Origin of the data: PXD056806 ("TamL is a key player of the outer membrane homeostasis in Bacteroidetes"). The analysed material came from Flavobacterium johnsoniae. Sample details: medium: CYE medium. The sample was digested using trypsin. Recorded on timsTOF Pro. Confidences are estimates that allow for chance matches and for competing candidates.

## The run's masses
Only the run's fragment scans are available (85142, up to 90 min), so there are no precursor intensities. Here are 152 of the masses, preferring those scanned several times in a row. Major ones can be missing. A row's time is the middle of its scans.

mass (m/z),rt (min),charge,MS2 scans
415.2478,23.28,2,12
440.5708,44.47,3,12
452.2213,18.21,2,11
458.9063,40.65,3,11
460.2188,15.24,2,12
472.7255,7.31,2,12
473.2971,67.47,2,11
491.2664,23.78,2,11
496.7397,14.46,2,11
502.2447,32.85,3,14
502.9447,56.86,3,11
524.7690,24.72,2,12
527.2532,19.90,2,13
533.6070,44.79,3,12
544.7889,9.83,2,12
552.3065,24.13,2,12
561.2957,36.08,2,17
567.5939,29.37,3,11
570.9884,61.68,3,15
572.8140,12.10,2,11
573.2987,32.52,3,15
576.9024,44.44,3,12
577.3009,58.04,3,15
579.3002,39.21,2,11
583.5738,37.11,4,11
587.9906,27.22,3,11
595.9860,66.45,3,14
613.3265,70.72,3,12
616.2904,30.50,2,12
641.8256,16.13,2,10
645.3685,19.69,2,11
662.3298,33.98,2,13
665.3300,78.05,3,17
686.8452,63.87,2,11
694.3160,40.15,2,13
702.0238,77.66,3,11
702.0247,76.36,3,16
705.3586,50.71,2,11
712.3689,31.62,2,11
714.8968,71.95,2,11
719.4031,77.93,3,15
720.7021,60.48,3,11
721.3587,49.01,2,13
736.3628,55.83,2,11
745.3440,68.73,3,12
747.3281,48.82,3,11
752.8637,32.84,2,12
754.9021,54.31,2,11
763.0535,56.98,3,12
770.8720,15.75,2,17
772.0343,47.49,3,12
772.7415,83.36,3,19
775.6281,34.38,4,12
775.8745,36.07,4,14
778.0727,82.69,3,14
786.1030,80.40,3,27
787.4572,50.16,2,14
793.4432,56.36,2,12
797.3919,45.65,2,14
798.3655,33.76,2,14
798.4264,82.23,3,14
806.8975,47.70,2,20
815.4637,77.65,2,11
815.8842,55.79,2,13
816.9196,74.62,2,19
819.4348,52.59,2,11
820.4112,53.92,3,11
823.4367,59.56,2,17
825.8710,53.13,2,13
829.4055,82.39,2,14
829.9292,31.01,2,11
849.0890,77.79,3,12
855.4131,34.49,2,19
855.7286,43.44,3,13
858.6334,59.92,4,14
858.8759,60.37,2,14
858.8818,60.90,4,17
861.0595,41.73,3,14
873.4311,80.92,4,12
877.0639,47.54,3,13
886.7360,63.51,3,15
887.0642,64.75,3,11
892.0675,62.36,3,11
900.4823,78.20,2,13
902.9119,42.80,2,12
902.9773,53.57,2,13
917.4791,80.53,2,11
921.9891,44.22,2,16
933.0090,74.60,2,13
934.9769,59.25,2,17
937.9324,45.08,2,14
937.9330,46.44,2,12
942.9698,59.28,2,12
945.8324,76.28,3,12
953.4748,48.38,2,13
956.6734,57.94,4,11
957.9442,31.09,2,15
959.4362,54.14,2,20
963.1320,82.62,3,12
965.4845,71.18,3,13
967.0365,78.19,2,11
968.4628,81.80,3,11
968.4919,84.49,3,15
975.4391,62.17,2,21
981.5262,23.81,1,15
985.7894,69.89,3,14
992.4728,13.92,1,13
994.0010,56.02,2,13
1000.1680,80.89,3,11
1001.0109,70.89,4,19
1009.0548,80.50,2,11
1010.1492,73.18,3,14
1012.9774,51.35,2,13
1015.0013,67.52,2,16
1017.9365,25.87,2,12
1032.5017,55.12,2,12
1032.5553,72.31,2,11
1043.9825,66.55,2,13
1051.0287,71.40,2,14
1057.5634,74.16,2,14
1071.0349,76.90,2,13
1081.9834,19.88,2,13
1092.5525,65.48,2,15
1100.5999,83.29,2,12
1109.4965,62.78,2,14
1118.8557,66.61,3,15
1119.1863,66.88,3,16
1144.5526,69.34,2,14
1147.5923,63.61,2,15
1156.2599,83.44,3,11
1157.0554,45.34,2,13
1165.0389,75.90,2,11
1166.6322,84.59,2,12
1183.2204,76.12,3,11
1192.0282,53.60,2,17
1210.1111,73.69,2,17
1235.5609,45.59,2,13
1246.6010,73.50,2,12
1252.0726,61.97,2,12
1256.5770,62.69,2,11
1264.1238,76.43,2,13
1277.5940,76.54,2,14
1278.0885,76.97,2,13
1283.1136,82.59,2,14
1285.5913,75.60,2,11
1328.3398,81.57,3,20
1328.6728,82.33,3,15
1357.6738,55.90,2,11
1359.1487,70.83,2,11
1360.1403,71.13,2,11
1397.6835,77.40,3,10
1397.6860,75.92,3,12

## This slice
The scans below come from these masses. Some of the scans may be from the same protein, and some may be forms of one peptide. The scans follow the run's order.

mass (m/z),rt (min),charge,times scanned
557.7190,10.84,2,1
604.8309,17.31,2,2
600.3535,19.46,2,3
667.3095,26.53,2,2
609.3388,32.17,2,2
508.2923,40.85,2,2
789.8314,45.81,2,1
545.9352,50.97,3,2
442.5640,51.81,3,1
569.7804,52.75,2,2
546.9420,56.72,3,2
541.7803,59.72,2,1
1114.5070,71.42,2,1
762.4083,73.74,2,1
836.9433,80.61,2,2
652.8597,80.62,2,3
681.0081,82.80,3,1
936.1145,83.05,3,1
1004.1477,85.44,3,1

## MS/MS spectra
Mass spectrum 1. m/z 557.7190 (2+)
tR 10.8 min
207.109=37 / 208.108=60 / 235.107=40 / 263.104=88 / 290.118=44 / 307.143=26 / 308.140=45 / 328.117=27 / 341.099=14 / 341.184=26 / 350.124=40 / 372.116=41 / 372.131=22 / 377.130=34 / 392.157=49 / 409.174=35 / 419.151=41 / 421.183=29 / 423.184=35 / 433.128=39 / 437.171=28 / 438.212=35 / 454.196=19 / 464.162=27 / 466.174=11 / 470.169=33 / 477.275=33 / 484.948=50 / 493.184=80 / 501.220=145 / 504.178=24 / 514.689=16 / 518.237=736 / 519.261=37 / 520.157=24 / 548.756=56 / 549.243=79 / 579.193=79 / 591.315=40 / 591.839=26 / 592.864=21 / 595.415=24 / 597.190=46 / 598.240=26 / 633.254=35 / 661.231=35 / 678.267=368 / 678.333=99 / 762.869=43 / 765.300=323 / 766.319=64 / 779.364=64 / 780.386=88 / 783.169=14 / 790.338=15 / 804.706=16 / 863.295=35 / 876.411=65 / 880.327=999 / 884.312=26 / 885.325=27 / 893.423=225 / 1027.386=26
Fragment matches:
307.14  y2
421.18  y3
518.24  y4
678.27  y5
765.30  y6
880.33  y7
1027.39  y8
235.11  b2
597.19  b5
290.12  y2-NH3
863.30  y7-NH3
419.15  b4-H2O
263.10  int. FD
372.13  int. C[Carbamidomethyl]PN
Top candidate: SFDSC[Carbamidomethyl]PNC[Carbamidomethyl]K (99%)
From: Hydrogenase maturation factor HypA (hypA, A5FD03)

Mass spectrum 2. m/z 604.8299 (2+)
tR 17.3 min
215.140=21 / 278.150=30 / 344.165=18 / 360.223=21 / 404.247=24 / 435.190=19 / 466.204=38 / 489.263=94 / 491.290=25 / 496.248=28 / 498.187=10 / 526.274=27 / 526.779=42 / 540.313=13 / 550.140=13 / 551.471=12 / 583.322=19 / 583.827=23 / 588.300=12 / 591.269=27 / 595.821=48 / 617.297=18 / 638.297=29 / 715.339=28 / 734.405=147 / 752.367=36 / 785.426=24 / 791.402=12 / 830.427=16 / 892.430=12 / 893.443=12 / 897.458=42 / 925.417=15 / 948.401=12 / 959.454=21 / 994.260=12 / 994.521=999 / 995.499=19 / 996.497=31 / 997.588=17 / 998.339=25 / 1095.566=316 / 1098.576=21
Fragment matches:
404.25  y4
491.29  y5
734.41  y7
897.46  y8
994.52  y9
1095.57  y10
215.14  b2
892.43  b8
588.30  y6-H2O
595.82  precursor-H2O²⁺
Top candidate: ITPYKDSSLGK (99%)
From: Demethylmenaquinone methyltransferase (menG, A0A1M5GM39)

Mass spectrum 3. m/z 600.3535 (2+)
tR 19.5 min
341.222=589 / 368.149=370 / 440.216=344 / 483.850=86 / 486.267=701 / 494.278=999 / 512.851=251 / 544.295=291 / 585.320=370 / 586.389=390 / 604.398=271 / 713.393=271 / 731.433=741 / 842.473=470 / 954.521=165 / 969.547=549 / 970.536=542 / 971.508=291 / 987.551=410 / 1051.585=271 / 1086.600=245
Fragment matches:
731.43  y6
987.55  y8
494.28  y8²⁺
341.22  b3
842.47  y7-NH3
969.55  y8-H2O
Top candidate: IVQQEVDKIK (90%)
From: Hydrogenase maturation factor HypA (hypA, A5FD03)

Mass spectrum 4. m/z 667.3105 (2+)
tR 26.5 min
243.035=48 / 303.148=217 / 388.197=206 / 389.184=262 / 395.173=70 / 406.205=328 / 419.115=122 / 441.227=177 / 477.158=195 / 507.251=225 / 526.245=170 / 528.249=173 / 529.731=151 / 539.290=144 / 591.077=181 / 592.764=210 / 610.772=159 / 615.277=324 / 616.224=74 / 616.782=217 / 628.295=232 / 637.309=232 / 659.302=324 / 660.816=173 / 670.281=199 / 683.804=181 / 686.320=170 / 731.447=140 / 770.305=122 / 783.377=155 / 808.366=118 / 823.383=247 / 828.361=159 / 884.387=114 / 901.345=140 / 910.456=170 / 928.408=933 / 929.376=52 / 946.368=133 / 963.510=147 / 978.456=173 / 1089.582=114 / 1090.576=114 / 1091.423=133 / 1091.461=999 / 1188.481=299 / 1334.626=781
Fragment matches:
526.25  y4
928.41  y7
1091.46  y8
406.21  b3
507.25  b4
808.37  b6
529.73  b8²⁺
388.20  b3-H2O
389.18  b3-NH3
Top candidate: NKYTWDSYEK (99%)
From: Alpha-glycosyltransferase-like protein Glycosyltransferase family 4 (Fjoh_0338, A5FN53)

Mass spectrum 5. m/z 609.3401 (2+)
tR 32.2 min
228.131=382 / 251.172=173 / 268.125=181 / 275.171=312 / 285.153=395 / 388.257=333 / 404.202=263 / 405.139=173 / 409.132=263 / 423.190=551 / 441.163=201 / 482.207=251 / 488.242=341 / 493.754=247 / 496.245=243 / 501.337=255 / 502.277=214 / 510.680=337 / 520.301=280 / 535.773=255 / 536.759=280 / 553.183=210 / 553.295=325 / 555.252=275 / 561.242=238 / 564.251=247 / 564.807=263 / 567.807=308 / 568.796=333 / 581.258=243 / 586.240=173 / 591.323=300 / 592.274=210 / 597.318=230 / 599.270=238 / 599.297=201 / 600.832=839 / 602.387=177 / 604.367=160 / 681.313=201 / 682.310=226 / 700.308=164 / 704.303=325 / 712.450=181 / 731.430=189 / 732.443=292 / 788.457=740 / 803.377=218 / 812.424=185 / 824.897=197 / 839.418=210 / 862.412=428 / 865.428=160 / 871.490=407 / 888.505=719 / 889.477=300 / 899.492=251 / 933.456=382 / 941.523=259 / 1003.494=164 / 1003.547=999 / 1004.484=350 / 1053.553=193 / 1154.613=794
Fragment matches:
275.17  y2
388.26  y3
501.34  y4
602.39  y5
731.43  y6
788.46  y7
1003.55  y9
502.28  y9²⁺
871.49  y8-H2O
493.75  y9-NH3²⁺
599.27  b6-NH3
700.31  b7-NH3
812.42  b8-H2O
1053.55  b10-H2O
600.83  precursor-NH3²⁺
Top candidate: LTNTGETILQK (99%)
From: Transcriptional regulator, MarR family (SAMN05444388_103451, A0A1M5LG39)

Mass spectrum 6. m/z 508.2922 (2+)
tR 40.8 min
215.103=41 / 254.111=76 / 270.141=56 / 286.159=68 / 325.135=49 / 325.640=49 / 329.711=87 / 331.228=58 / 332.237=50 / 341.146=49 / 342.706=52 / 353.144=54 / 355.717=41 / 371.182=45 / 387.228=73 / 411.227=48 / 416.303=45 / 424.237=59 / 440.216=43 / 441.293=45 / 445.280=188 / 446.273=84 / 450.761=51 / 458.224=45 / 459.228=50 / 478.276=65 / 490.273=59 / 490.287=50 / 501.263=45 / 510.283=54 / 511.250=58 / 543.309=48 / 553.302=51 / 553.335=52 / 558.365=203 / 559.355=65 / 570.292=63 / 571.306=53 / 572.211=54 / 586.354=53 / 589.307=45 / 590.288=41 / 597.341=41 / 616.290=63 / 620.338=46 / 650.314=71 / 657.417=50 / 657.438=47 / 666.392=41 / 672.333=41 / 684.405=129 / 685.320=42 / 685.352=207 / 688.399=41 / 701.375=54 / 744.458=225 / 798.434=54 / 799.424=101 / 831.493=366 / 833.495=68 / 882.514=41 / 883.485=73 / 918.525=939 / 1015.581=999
Fragment matches:
331.23  y3
445.28  y4
558.37  y5
657.44  y6
744.46  y7
831.49  y8
918.53  y9
458.22  b5
571.31  b6
685.35  b7
798.43  b8
450.76  y9-H2O²⁺
254.11  b3-H2O
341.15  b4-H2O
440.22  b5-H2O
553.30  b6-H2O
543.31  a6
1015.58  precursor
Top candidate: PSSSVLNLAK (99%)
From: Alpha-glycosyltransferase-like protein Glycosyltransferase family 4 (Fjoh_0338, A5FN53)

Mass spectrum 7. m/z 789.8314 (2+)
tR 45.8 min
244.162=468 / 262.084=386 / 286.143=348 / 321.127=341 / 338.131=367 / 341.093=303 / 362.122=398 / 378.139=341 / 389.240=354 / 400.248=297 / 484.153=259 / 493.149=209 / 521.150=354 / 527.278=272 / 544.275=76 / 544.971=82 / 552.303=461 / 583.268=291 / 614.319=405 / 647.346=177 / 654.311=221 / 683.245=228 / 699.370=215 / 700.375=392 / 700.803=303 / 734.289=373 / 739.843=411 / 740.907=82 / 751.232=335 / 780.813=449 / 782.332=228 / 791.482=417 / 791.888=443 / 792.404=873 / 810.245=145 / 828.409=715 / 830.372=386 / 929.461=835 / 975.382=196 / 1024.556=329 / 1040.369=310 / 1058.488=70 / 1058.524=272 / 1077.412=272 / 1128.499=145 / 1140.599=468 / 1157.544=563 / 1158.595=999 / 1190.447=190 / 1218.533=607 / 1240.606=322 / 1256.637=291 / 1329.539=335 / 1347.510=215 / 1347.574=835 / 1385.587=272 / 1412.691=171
Fragment matches:
389.24  y3
552.30  y4
699.37  y5
828.41  y6
929.46  y7
1058.49  y8
1218.53  y9
1347.57  y10
521.15  b4
751.23  b6
700.80  y11-H2O²⁺
493.15  a4
780.81  precursor-H2O²⁺
Top candidate: C[Carbamidomethyl]AEC[Carbamidomethyl]ETEFYIEK (99%)
From: Hydrogenase maturation factor HypA (hypA, A5FD03)

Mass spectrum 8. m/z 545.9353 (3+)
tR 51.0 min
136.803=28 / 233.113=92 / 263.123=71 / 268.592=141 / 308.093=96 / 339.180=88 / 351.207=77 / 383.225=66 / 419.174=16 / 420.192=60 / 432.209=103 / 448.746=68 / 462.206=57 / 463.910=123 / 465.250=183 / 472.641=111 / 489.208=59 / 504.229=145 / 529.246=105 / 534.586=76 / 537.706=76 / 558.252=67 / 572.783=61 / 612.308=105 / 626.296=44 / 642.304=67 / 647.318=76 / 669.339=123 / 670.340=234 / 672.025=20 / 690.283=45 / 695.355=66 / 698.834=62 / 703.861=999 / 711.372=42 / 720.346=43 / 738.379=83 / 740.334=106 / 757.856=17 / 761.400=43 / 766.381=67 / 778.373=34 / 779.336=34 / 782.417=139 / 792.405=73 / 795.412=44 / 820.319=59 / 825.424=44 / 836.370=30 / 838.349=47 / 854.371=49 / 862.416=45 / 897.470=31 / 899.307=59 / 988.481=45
Fragment matches:
351.21  y3
465.25  y4
612.31  y5
669.34  y6
782.42  y7
703.86  y12²⁺
740.33  b6
854.37  b7
695.36  y12-NH3²⁺
233.11  b4-H2O²⁺
836.37  b7-H2O
419.17  b7-NH3²⁺
504.23  b9-NH3²⁺
Top candidate: NDPRQENLGFNFGK (99%)
From: Outer membrane protein beta-barrel domain-containing protein (Fjoh_0417, A5FMW9)

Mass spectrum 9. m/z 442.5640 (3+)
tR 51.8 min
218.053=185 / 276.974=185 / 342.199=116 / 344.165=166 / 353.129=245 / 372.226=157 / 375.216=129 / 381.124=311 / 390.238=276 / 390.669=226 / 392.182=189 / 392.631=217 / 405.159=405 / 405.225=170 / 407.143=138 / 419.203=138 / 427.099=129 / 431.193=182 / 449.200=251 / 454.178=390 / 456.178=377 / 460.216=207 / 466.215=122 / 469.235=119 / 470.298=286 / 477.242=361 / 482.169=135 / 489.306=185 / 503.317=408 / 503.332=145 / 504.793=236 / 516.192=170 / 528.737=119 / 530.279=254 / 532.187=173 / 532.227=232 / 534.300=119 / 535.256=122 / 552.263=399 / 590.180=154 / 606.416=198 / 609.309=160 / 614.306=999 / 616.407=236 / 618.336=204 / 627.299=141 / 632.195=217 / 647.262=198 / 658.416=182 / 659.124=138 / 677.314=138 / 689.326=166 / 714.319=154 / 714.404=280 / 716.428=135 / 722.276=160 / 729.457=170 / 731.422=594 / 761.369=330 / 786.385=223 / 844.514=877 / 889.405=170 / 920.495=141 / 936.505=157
Fragment matches:
390.24  y3
503.32  y4
616.41  y5
731.42  y6
844.51  y7
482.17  b4
372.23  y3-H2O
714.40  y6-NH3
454.18  a4
Top candidate: TC[Carbamidomethyl]GYIDILKDK (99%)
From: Alpha-glycosyltransferase-like protein Glycosyltransferase family 4 (Fjoh_0338, A5FN53)

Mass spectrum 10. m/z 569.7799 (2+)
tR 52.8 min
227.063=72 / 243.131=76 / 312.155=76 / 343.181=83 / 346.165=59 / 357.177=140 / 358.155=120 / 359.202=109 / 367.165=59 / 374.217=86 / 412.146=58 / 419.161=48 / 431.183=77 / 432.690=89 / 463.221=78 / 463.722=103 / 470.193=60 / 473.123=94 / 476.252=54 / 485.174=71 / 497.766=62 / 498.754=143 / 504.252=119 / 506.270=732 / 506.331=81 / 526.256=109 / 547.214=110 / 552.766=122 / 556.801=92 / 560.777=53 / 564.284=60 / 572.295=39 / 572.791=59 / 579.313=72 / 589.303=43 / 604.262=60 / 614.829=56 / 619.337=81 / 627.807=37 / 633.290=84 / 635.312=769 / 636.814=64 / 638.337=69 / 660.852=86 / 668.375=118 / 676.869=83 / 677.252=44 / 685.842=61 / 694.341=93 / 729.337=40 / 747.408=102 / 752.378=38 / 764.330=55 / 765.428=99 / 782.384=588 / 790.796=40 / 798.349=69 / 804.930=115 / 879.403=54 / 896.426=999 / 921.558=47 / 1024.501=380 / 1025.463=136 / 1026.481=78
Fragment matches:
359.20  y3
506.27  y4
635.31  y5
782.38  y6
896.43  y7
1025.46  y8
243.13  b2
357.18  b3
504.25  b4
633.29  b5
879.40  y7-NH3
476.25  a4
560.78  precursor-H2O²⁺
Top candidate: LENFEFSPR (99%)
From: Outer membrane protein beta-barrel domain-containing protein (Fjoh_0417, A5FMW9)

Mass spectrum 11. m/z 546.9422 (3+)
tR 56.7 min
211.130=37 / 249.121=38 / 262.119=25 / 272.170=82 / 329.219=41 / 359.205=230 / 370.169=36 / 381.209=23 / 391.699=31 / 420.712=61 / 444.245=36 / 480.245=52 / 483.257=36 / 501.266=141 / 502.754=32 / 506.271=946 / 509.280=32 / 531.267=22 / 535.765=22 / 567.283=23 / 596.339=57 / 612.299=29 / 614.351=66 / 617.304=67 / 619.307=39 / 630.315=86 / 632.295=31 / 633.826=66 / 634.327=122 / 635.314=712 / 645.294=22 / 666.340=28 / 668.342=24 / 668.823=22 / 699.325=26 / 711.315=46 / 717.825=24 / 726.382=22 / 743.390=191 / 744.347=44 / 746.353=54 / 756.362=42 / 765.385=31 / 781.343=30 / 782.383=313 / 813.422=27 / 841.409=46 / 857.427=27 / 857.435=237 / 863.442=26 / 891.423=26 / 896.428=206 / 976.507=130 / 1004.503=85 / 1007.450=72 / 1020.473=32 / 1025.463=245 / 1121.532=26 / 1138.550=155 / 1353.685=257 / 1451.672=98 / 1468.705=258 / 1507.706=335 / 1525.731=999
Compared with scan 10, the neutral mass is about 500.26 Da heavier. The peaks in common include scan 10's y3, y4, y5, y6, y7 and y8. Shifted by that mass: that scan's b2 to 743.39 (b7 here), b3 to 857.44 (b8 here), b4 to 1004.50 (b9 here).
Fragment matches:
272.17  y2
359.21  y3
506.27  y4
635.31  y5
782.38  y6
391.70  y6²⁺
896.43  y7
1025.46  y8
1138.55  y9
633.83  y10²⁺
1353.69  y11
1468.71  y12
1525.73  y13
501.27  b5
614.35  b6
743.39  b7
857.44  b8
1004.50  b9
502.75  b9²⁺
567.28  b10²⁺
617.30  y5-H2O
1007.45  y8-H2O
1121.53  y9-NH3
668.34  y11-H2O²⁺
668.82  y11-NH3²⁺
1451.67  y12-NH3
1507.71  y13-H2O
483.26  b5-H2O
596.34  b6-H2O
420.71  b8-NH3²⁺
632.30  b11-NH3²⁺
976.51  a9
262.12  int. NF
329.22  int. SKL
444.25  int. DSKL
Top candidate: LGDSKLENFEFSPR (99%)
From: Outer membrane protein beta-barrel domain-containing protein (Fjoh_0417, A5FMW9)

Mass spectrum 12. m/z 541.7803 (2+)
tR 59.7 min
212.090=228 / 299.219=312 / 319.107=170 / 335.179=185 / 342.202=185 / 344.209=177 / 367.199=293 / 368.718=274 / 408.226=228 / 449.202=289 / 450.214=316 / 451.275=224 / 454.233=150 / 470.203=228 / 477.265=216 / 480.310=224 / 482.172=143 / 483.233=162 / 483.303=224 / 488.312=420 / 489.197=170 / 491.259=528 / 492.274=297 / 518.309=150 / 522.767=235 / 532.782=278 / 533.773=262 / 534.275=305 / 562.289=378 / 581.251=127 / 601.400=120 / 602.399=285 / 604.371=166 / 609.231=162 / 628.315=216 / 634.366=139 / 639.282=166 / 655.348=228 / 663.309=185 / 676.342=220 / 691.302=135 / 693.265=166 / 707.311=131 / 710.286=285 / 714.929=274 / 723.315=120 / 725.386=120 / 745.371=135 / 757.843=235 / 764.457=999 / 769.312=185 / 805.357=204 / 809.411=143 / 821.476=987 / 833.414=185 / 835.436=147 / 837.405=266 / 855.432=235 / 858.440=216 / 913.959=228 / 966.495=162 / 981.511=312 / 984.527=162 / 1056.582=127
Fragment matches:
488.31  y4
601.40  y5
764.46  y6
821.48  y7
981.51  y8
491.26  y8²⁺
319.11  b3
482.17  b4
710.29  b6
805.36  b7-H2O
532.78  precursor-H2O²⁺
342.20  int. IDI
449.20  int. GYID
Top candidate: TC[Carbamidomethyl]GYIDILK (99%)
From: Alpha-glycosyltransferase-like protein Glycosyltransferase family 4 (Fjoh_0338, A5FN53)

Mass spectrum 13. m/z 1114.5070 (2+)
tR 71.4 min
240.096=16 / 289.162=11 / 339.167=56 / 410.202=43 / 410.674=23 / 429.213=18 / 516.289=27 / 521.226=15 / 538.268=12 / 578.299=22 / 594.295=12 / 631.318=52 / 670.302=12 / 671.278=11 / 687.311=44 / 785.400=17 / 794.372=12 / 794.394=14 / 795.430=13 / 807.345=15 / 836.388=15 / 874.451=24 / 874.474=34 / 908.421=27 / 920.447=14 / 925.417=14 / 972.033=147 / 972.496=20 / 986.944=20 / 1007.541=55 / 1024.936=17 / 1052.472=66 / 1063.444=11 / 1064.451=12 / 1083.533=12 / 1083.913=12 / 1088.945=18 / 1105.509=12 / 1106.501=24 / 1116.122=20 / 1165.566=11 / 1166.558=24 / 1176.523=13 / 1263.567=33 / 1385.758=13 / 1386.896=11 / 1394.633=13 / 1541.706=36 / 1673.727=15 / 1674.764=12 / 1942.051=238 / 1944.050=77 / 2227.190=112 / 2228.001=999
Fragment matches:
289.16  y2
516.29  y4
631.32  y5
794.37  y6
908.42  y7
1052.47  y9
1165.57  y10
1394.63  y12
1541.71  y13
687.31  b6
1063.44  b9
1176.52  b10
1263.57  b11
240.10  b2-H2O
339.17  b3-H2O
410.20  b4-H2O
538.27  b5-H2O
1105.51  precursor-H2O²⁺
2228.00  precursor
1064.45  b9 M+1
Top candidate: EQVAQMFDNISGNYDNLNR (99%)
From: Demethylmenaquinone methyltransferase (menG, A0A1M5GM39)

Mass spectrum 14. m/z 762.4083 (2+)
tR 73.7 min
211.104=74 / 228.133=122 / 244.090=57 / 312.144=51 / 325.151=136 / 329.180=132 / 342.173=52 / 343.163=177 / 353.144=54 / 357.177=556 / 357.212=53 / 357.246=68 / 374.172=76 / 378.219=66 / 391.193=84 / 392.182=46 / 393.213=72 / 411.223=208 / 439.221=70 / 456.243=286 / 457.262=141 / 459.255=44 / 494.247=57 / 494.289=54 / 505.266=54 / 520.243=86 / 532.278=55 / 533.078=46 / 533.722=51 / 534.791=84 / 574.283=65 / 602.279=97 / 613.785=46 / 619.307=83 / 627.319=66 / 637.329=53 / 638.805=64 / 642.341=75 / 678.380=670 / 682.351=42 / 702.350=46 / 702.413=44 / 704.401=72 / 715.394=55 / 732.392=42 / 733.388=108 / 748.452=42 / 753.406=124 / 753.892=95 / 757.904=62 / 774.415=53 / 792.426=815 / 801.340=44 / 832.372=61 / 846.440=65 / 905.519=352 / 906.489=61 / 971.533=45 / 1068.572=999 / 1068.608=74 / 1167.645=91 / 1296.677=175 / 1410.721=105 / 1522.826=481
Fragment matches:
494.29  y4
678.38  y6
792.43  y7
905.52  y8
1068.57  y9
534.79  y9²⁺
1167.65  y10
1296.68  y11
1410.72  y12
228.13  b2
357.18  b3
456.24  b4
619.31  b5
732.39  b6
846.44  b7
774.42  y7-H2O
211.10  b2-NH3
439.22  b4-NH3
602.28  b5-NH3
329.18  a3
704.40  a6
753.41  precursor-H2O²⁺
753.89  precursor-NH3²⁺
325.15  int. NEV-H2O
343.16  int. NEV
374.17  int. EVY-H2O
392.18  int. EVY
505.27  int. EVYL
532.28  int. PSSFI
Top candidate: INEVYLNPSSFIK (99%)
From: Alpha-glycosyltransferase-like protein Glycosyltransferase family 4 (Fjoh_0338, A5FN53)

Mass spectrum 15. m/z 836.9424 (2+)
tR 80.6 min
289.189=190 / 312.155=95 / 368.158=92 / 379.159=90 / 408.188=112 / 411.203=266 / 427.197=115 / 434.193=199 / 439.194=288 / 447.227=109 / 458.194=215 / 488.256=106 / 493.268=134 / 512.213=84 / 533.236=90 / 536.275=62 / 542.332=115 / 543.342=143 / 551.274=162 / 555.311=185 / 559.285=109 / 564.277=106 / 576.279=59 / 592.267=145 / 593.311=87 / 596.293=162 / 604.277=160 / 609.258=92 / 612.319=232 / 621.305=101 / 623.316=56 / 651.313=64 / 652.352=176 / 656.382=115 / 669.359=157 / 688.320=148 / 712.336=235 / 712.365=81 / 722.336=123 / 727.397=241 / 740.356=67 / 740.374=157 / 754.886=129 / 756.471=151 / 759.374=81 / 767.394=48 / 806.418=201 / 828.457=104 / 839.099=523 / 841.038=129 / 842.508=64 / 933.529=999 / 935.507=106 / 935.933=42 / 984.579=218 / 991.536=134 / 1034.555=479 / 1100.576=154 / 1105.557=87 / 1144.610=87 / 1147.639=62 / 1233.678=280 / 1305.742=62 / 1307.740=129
Fragment matches:
652.35  y5
933.53  y8
1034.56  y9
1147.64  y10
1305.74  y12
368.16  b3
439.19  b4
740.36  b7
488.26  y4-NH3
621.31  b6-H2O
722.34  b7-H2O
411.20  a4
712.37  a7
542.33  int. PALFI
Top candidate: GFYASLTPALFINMK (90%)
From: Outer membrane protein beta-barrel domain-containing protein (Fjoh_0417, A5FMW9)

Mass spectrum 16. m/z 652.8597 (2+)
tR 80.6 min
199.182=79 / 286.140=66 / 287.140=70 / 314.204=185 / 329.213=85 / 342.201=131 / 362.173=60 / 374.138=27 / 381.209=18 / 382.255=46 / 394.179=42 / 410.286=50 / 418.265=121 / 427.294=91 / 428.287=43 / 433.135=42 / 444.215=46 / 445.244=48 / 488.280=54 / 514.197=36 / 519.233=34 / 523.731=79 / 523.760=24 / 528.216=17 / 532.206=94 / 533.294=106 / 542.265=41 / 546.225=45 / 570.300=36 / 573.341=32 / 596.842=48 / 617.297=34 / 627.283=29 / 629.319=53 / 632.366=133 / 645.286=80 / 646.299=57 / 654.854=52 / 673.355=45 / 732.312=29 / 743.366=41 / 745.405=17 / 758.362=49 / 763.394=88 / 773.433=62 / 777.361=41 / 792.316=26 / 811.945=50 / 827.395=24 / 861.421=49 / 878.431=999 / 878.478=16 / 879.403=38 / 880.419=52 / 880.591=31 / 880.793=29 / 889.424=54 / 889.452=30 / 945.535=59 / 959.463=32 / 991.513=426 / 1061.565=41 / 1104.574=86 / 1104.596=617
Fragment matches:
418.27  y4
533.29  y5
632.37  y6
763.39  y7
878.43  y8
991.51  y9
1104.60  y10
314.20  b3
427.29  b4
673.36  b6
329.21  y3-H2O
745.41  y7-H2O
286.14  int. VDA
342.20  int. IID
Top candidate: SIIIDMVDALSK (99%)
From: Alpha-glycosyltransferase-like protein Glycosyltransferase family 4 (Fjoh_0338, A5FN53)

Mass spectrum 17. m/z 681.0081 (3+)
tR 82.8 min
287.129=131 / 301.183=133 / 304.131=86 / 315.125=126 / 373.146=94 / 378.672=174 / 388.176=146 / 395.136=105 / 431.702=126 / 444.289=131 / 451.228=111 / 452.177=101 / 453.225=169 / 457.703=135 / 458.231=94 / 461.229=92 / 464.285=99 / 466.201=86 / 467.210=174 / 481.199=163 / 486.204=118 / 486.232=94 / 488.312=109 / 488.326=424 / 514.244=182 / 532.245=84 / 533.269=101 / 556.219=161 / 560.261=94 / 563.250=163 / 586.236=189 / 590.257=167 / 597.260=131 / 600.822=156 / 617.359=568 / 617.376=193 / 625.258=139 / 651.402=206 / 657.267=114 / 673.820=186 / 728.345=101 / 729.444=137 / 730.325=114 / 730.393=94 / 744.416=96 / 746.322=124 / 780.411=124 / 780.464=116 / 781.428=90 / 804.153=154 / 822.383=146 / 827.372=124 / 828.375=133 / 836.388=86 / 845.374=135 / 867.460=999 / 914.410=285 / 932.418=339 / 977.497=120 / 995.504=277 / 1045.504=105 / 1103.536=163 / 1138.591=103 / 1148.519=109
Fragment matches:
488.33  y4
617.36  y5
780.41  y6
867.46  y7
995.50  y9
845.37  b9
932.42  b10
1045.50  b11
461.23  y8-NH3²⁺
977.50  y9-H2O
827.37  b9-H2O
914.41  b10-H2O
304.13  int. MTA
828.38  b9-H2O M+1
Top candidate: VGDAAQMTASLGASYEVLTR selected as M+1 (90%)
From: SusC-like TonB-dependent receptor (Fjoh_0736, A5FLZ8)

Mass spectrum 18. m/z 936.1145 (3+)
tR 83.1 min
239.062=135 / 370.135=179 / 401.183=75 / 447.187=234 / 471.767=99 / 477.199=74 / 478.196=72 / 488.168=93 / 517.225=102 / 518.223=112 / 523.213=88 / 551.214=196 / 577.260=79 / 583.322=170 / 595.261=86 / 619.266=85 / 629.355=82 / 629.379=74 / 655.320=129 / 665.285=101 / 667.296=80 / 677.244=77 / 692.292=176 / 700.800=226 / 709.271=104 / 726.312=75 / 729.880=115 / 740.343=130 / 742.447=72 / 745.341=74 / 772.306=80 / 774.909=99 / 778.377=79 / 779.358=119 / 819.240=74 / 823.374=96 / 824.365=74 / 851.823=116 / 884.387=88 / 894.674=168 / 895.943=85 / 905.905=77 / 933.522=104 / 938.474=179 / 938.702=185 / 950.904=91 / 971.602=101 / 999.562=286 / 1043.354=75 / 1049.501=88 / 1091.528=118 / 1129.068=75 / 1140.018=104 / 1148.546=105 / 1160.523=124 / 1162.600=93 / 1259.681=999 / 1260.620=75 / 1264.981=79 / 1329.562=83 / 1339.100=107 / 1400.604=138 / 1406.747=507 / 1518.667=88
Fragment matches:
629.38  y5
742.45  y6
471.77  y8²⁺
999.56  y9
1162.60  y10
1259.68  y11
1406.75  y12
774.91  y14²⁺
551.21  b5
884.39  b8
1329.56  b13
1400.60  b14
1091.53  y20-NH3²⁺
370.14  b4-H2O
523.21  a5
447.19  int. PYGE
518.22  int. PYGEA
Top candidate: DNSAYGYLSESAAAFPYGEALNNILR (90%)
From: Demethylmenaquinone methyltransferase (menG, A0A1M5GM39)

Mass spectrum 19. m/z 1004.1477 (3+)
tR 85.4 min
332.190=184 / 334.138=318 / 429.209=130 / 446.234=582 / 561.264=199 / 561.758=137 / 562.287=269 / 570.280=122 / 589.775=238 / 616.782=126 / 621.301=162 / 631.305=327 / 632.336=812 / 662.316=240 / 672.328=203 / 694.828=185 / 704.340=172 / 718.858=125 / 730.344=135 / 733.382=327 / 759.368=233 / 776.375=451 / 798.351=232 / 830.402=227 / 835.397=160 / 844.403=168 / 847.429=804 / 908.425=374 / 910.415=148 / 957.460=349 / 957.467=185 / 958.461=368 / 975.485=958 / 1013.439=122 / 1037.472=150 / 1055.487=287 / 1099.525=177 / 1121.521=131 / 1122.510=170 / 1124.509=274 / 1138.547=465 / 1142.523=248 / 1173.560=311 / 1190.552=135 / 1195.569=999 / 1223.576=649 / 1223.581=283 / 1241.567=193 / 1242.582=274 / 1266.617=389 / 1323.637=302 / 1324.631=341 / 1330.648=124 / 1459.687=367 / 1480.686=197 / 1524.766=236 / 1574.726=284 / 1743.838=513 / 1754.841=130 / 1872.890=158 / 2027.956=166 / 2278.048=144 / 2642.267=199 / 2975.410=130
Fragment matches:
332.19  y3
446.23  y4
632.34  y6
733.38  y7
847.43  y8
975.49  y9
1138.55  y10
1195.57  y11
1266.62  y12
1323.64  y13
662.32  y13²⁺
718.86  y14²⁺
776.38  y15²⁺
562.29  b5
908.43  b8
1055.49  b9
1142.52  b10
1241.57  b11
1459.69  b13
1574.73  b14
1872.89  b18
2278.05  b21
429.21  y4-NH3
830.40  y8-NH3
957.47  y9-H2O
958.46  y9-NH3
1121.52  y10-NH3
561.26  y10-NH3²⁺
589.78  y11-NH3²⁺
2642.27  y25-NH3
334.14  b3-H2O
631.31  b6-H2O
759.37  b7-H2O
1037.47  b9-H2O
1124.51  b10-H2O
1223.58  b11-H2O
704.34  int. PLSQMF
1242.58  b11 M+1
1324.63  y13 M+1
Top candidate: YSTPLSQMFSVFADLGAGYQNTSVNNAK (99%)
From: Outer membrane protein beta-barrel domain-containing protein (Fjoh_0417, A5FMW9)

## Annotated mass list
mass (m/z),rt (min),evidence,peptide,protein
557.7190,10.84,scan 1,SFDSC[Carbamidomethyl]PNC[Carbamidomethyl]K,hypA
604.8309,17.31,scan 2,ITPYKDSSLGK,menG
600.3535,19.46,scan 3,IVQQEVDKIK,hypA
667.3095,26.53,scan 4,NKYTWDSYEK,Alpha-glycosyltransferase-like protein Glycosyltransferase family 4 (A5FN53)
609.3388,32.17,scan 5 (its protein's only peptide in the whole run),LTNTGETILQK,"Transcriptional regulator, MarR family (A0A1M5LG39) (rests on one peptide)"
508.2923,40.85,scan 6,PSSSVLNLAK,Alpha-glycosyltransferase-like protein Glycosyltransferase family 4 (A5FN53)
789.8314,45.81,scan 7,C[Carbamidomethyl]AEC[Carbamidomethyl]ETEFYIEK,hypA
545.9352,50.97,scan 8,NDPRQENLGFNFGK,Outer membrane protein beta-barrel domain-containing protein (A5FMW9)
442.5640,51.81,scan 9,TC[Carbamidomethyl]GYIDILKDK,Alpha-glycosyltransferase-like protein Glycosyltransferase family 4 (A5FN53)
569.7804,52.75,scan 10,LENFEFSPR,Outer membrane protein beta-barrel domain-containing protein (A5FMW9)
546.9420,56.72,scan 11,LGDSKLENFEFSPR,Outer membrane protein beta-barrel domain-containing protein (A5FMW9)
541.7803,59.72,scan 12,TC[Carbamidomethyl]GYIDILK,Alpha-glycosyltransferase-like protein Glycosyltransferase family 4 (A5FN53)
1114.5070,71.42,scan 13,EQVAQMFDNISGNYDNLNR,menG
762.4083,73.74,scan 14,INEVYLNPSSFIK,Alpha-glycosyltransferase-like protein Glycosyltransferase family 4 (A5FN53)
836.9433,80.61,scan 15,GFYASLTPALFINMK,Outer membrane protein beta-barrel domain-containing protein (A5FMW9)
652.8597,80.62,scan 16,SIIIDMVDALSK,Alpha-glycosyltransferase-like protein Glycosyltransferase family 4 (A5FN53)
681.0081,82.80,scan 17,VGDAAQMTASLGASYEVLTR selected as M+1,SusC-like TonB-dependent receptor (A5FLZ8)
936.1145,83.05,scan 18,DNSAYGYLSESAAAFPYGEALNNILR,menG
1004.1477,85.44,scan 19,YSTPLSQMFSVFADLGAGYQNTSVNNAK,Outer membrane protein beta-barrel domain-containing protein (A5FMW9)

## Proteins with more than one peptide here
- Scans 1, 3 and 7: 3 peptides of Hydrogenase maturation factor HypA (hypA, A5FD03). These scans cover residues 13-22 and 73-93 of its 113 residues.
- Scans 2, 13 and 18: 3 peptides of Demethylmenaquinone methyltransferase (menG, A0A1M5GM39). These scans cover residues 5-15, 17-35 and 193-218 of its 243 residues.
- Scans 4, 6, 9, 12, 14 and 16: 6 peptides of Alpha-glycosyltransferase-like protein Glycosyltransferase family 4 (Fjoh_0338, A5FN53). These scans cover residues 117-139, 259-268, 348-360 and 371-380 of its 392 residues.
- Scans 8, 10, 11, 15 and 19: 5 peptides of Outer membrane protein beta-barrel domain-containing protein (Fjoh_0417, A5FMW9). These scans cover residues 36-49, 88-130 and 151-164 of its 176 residues.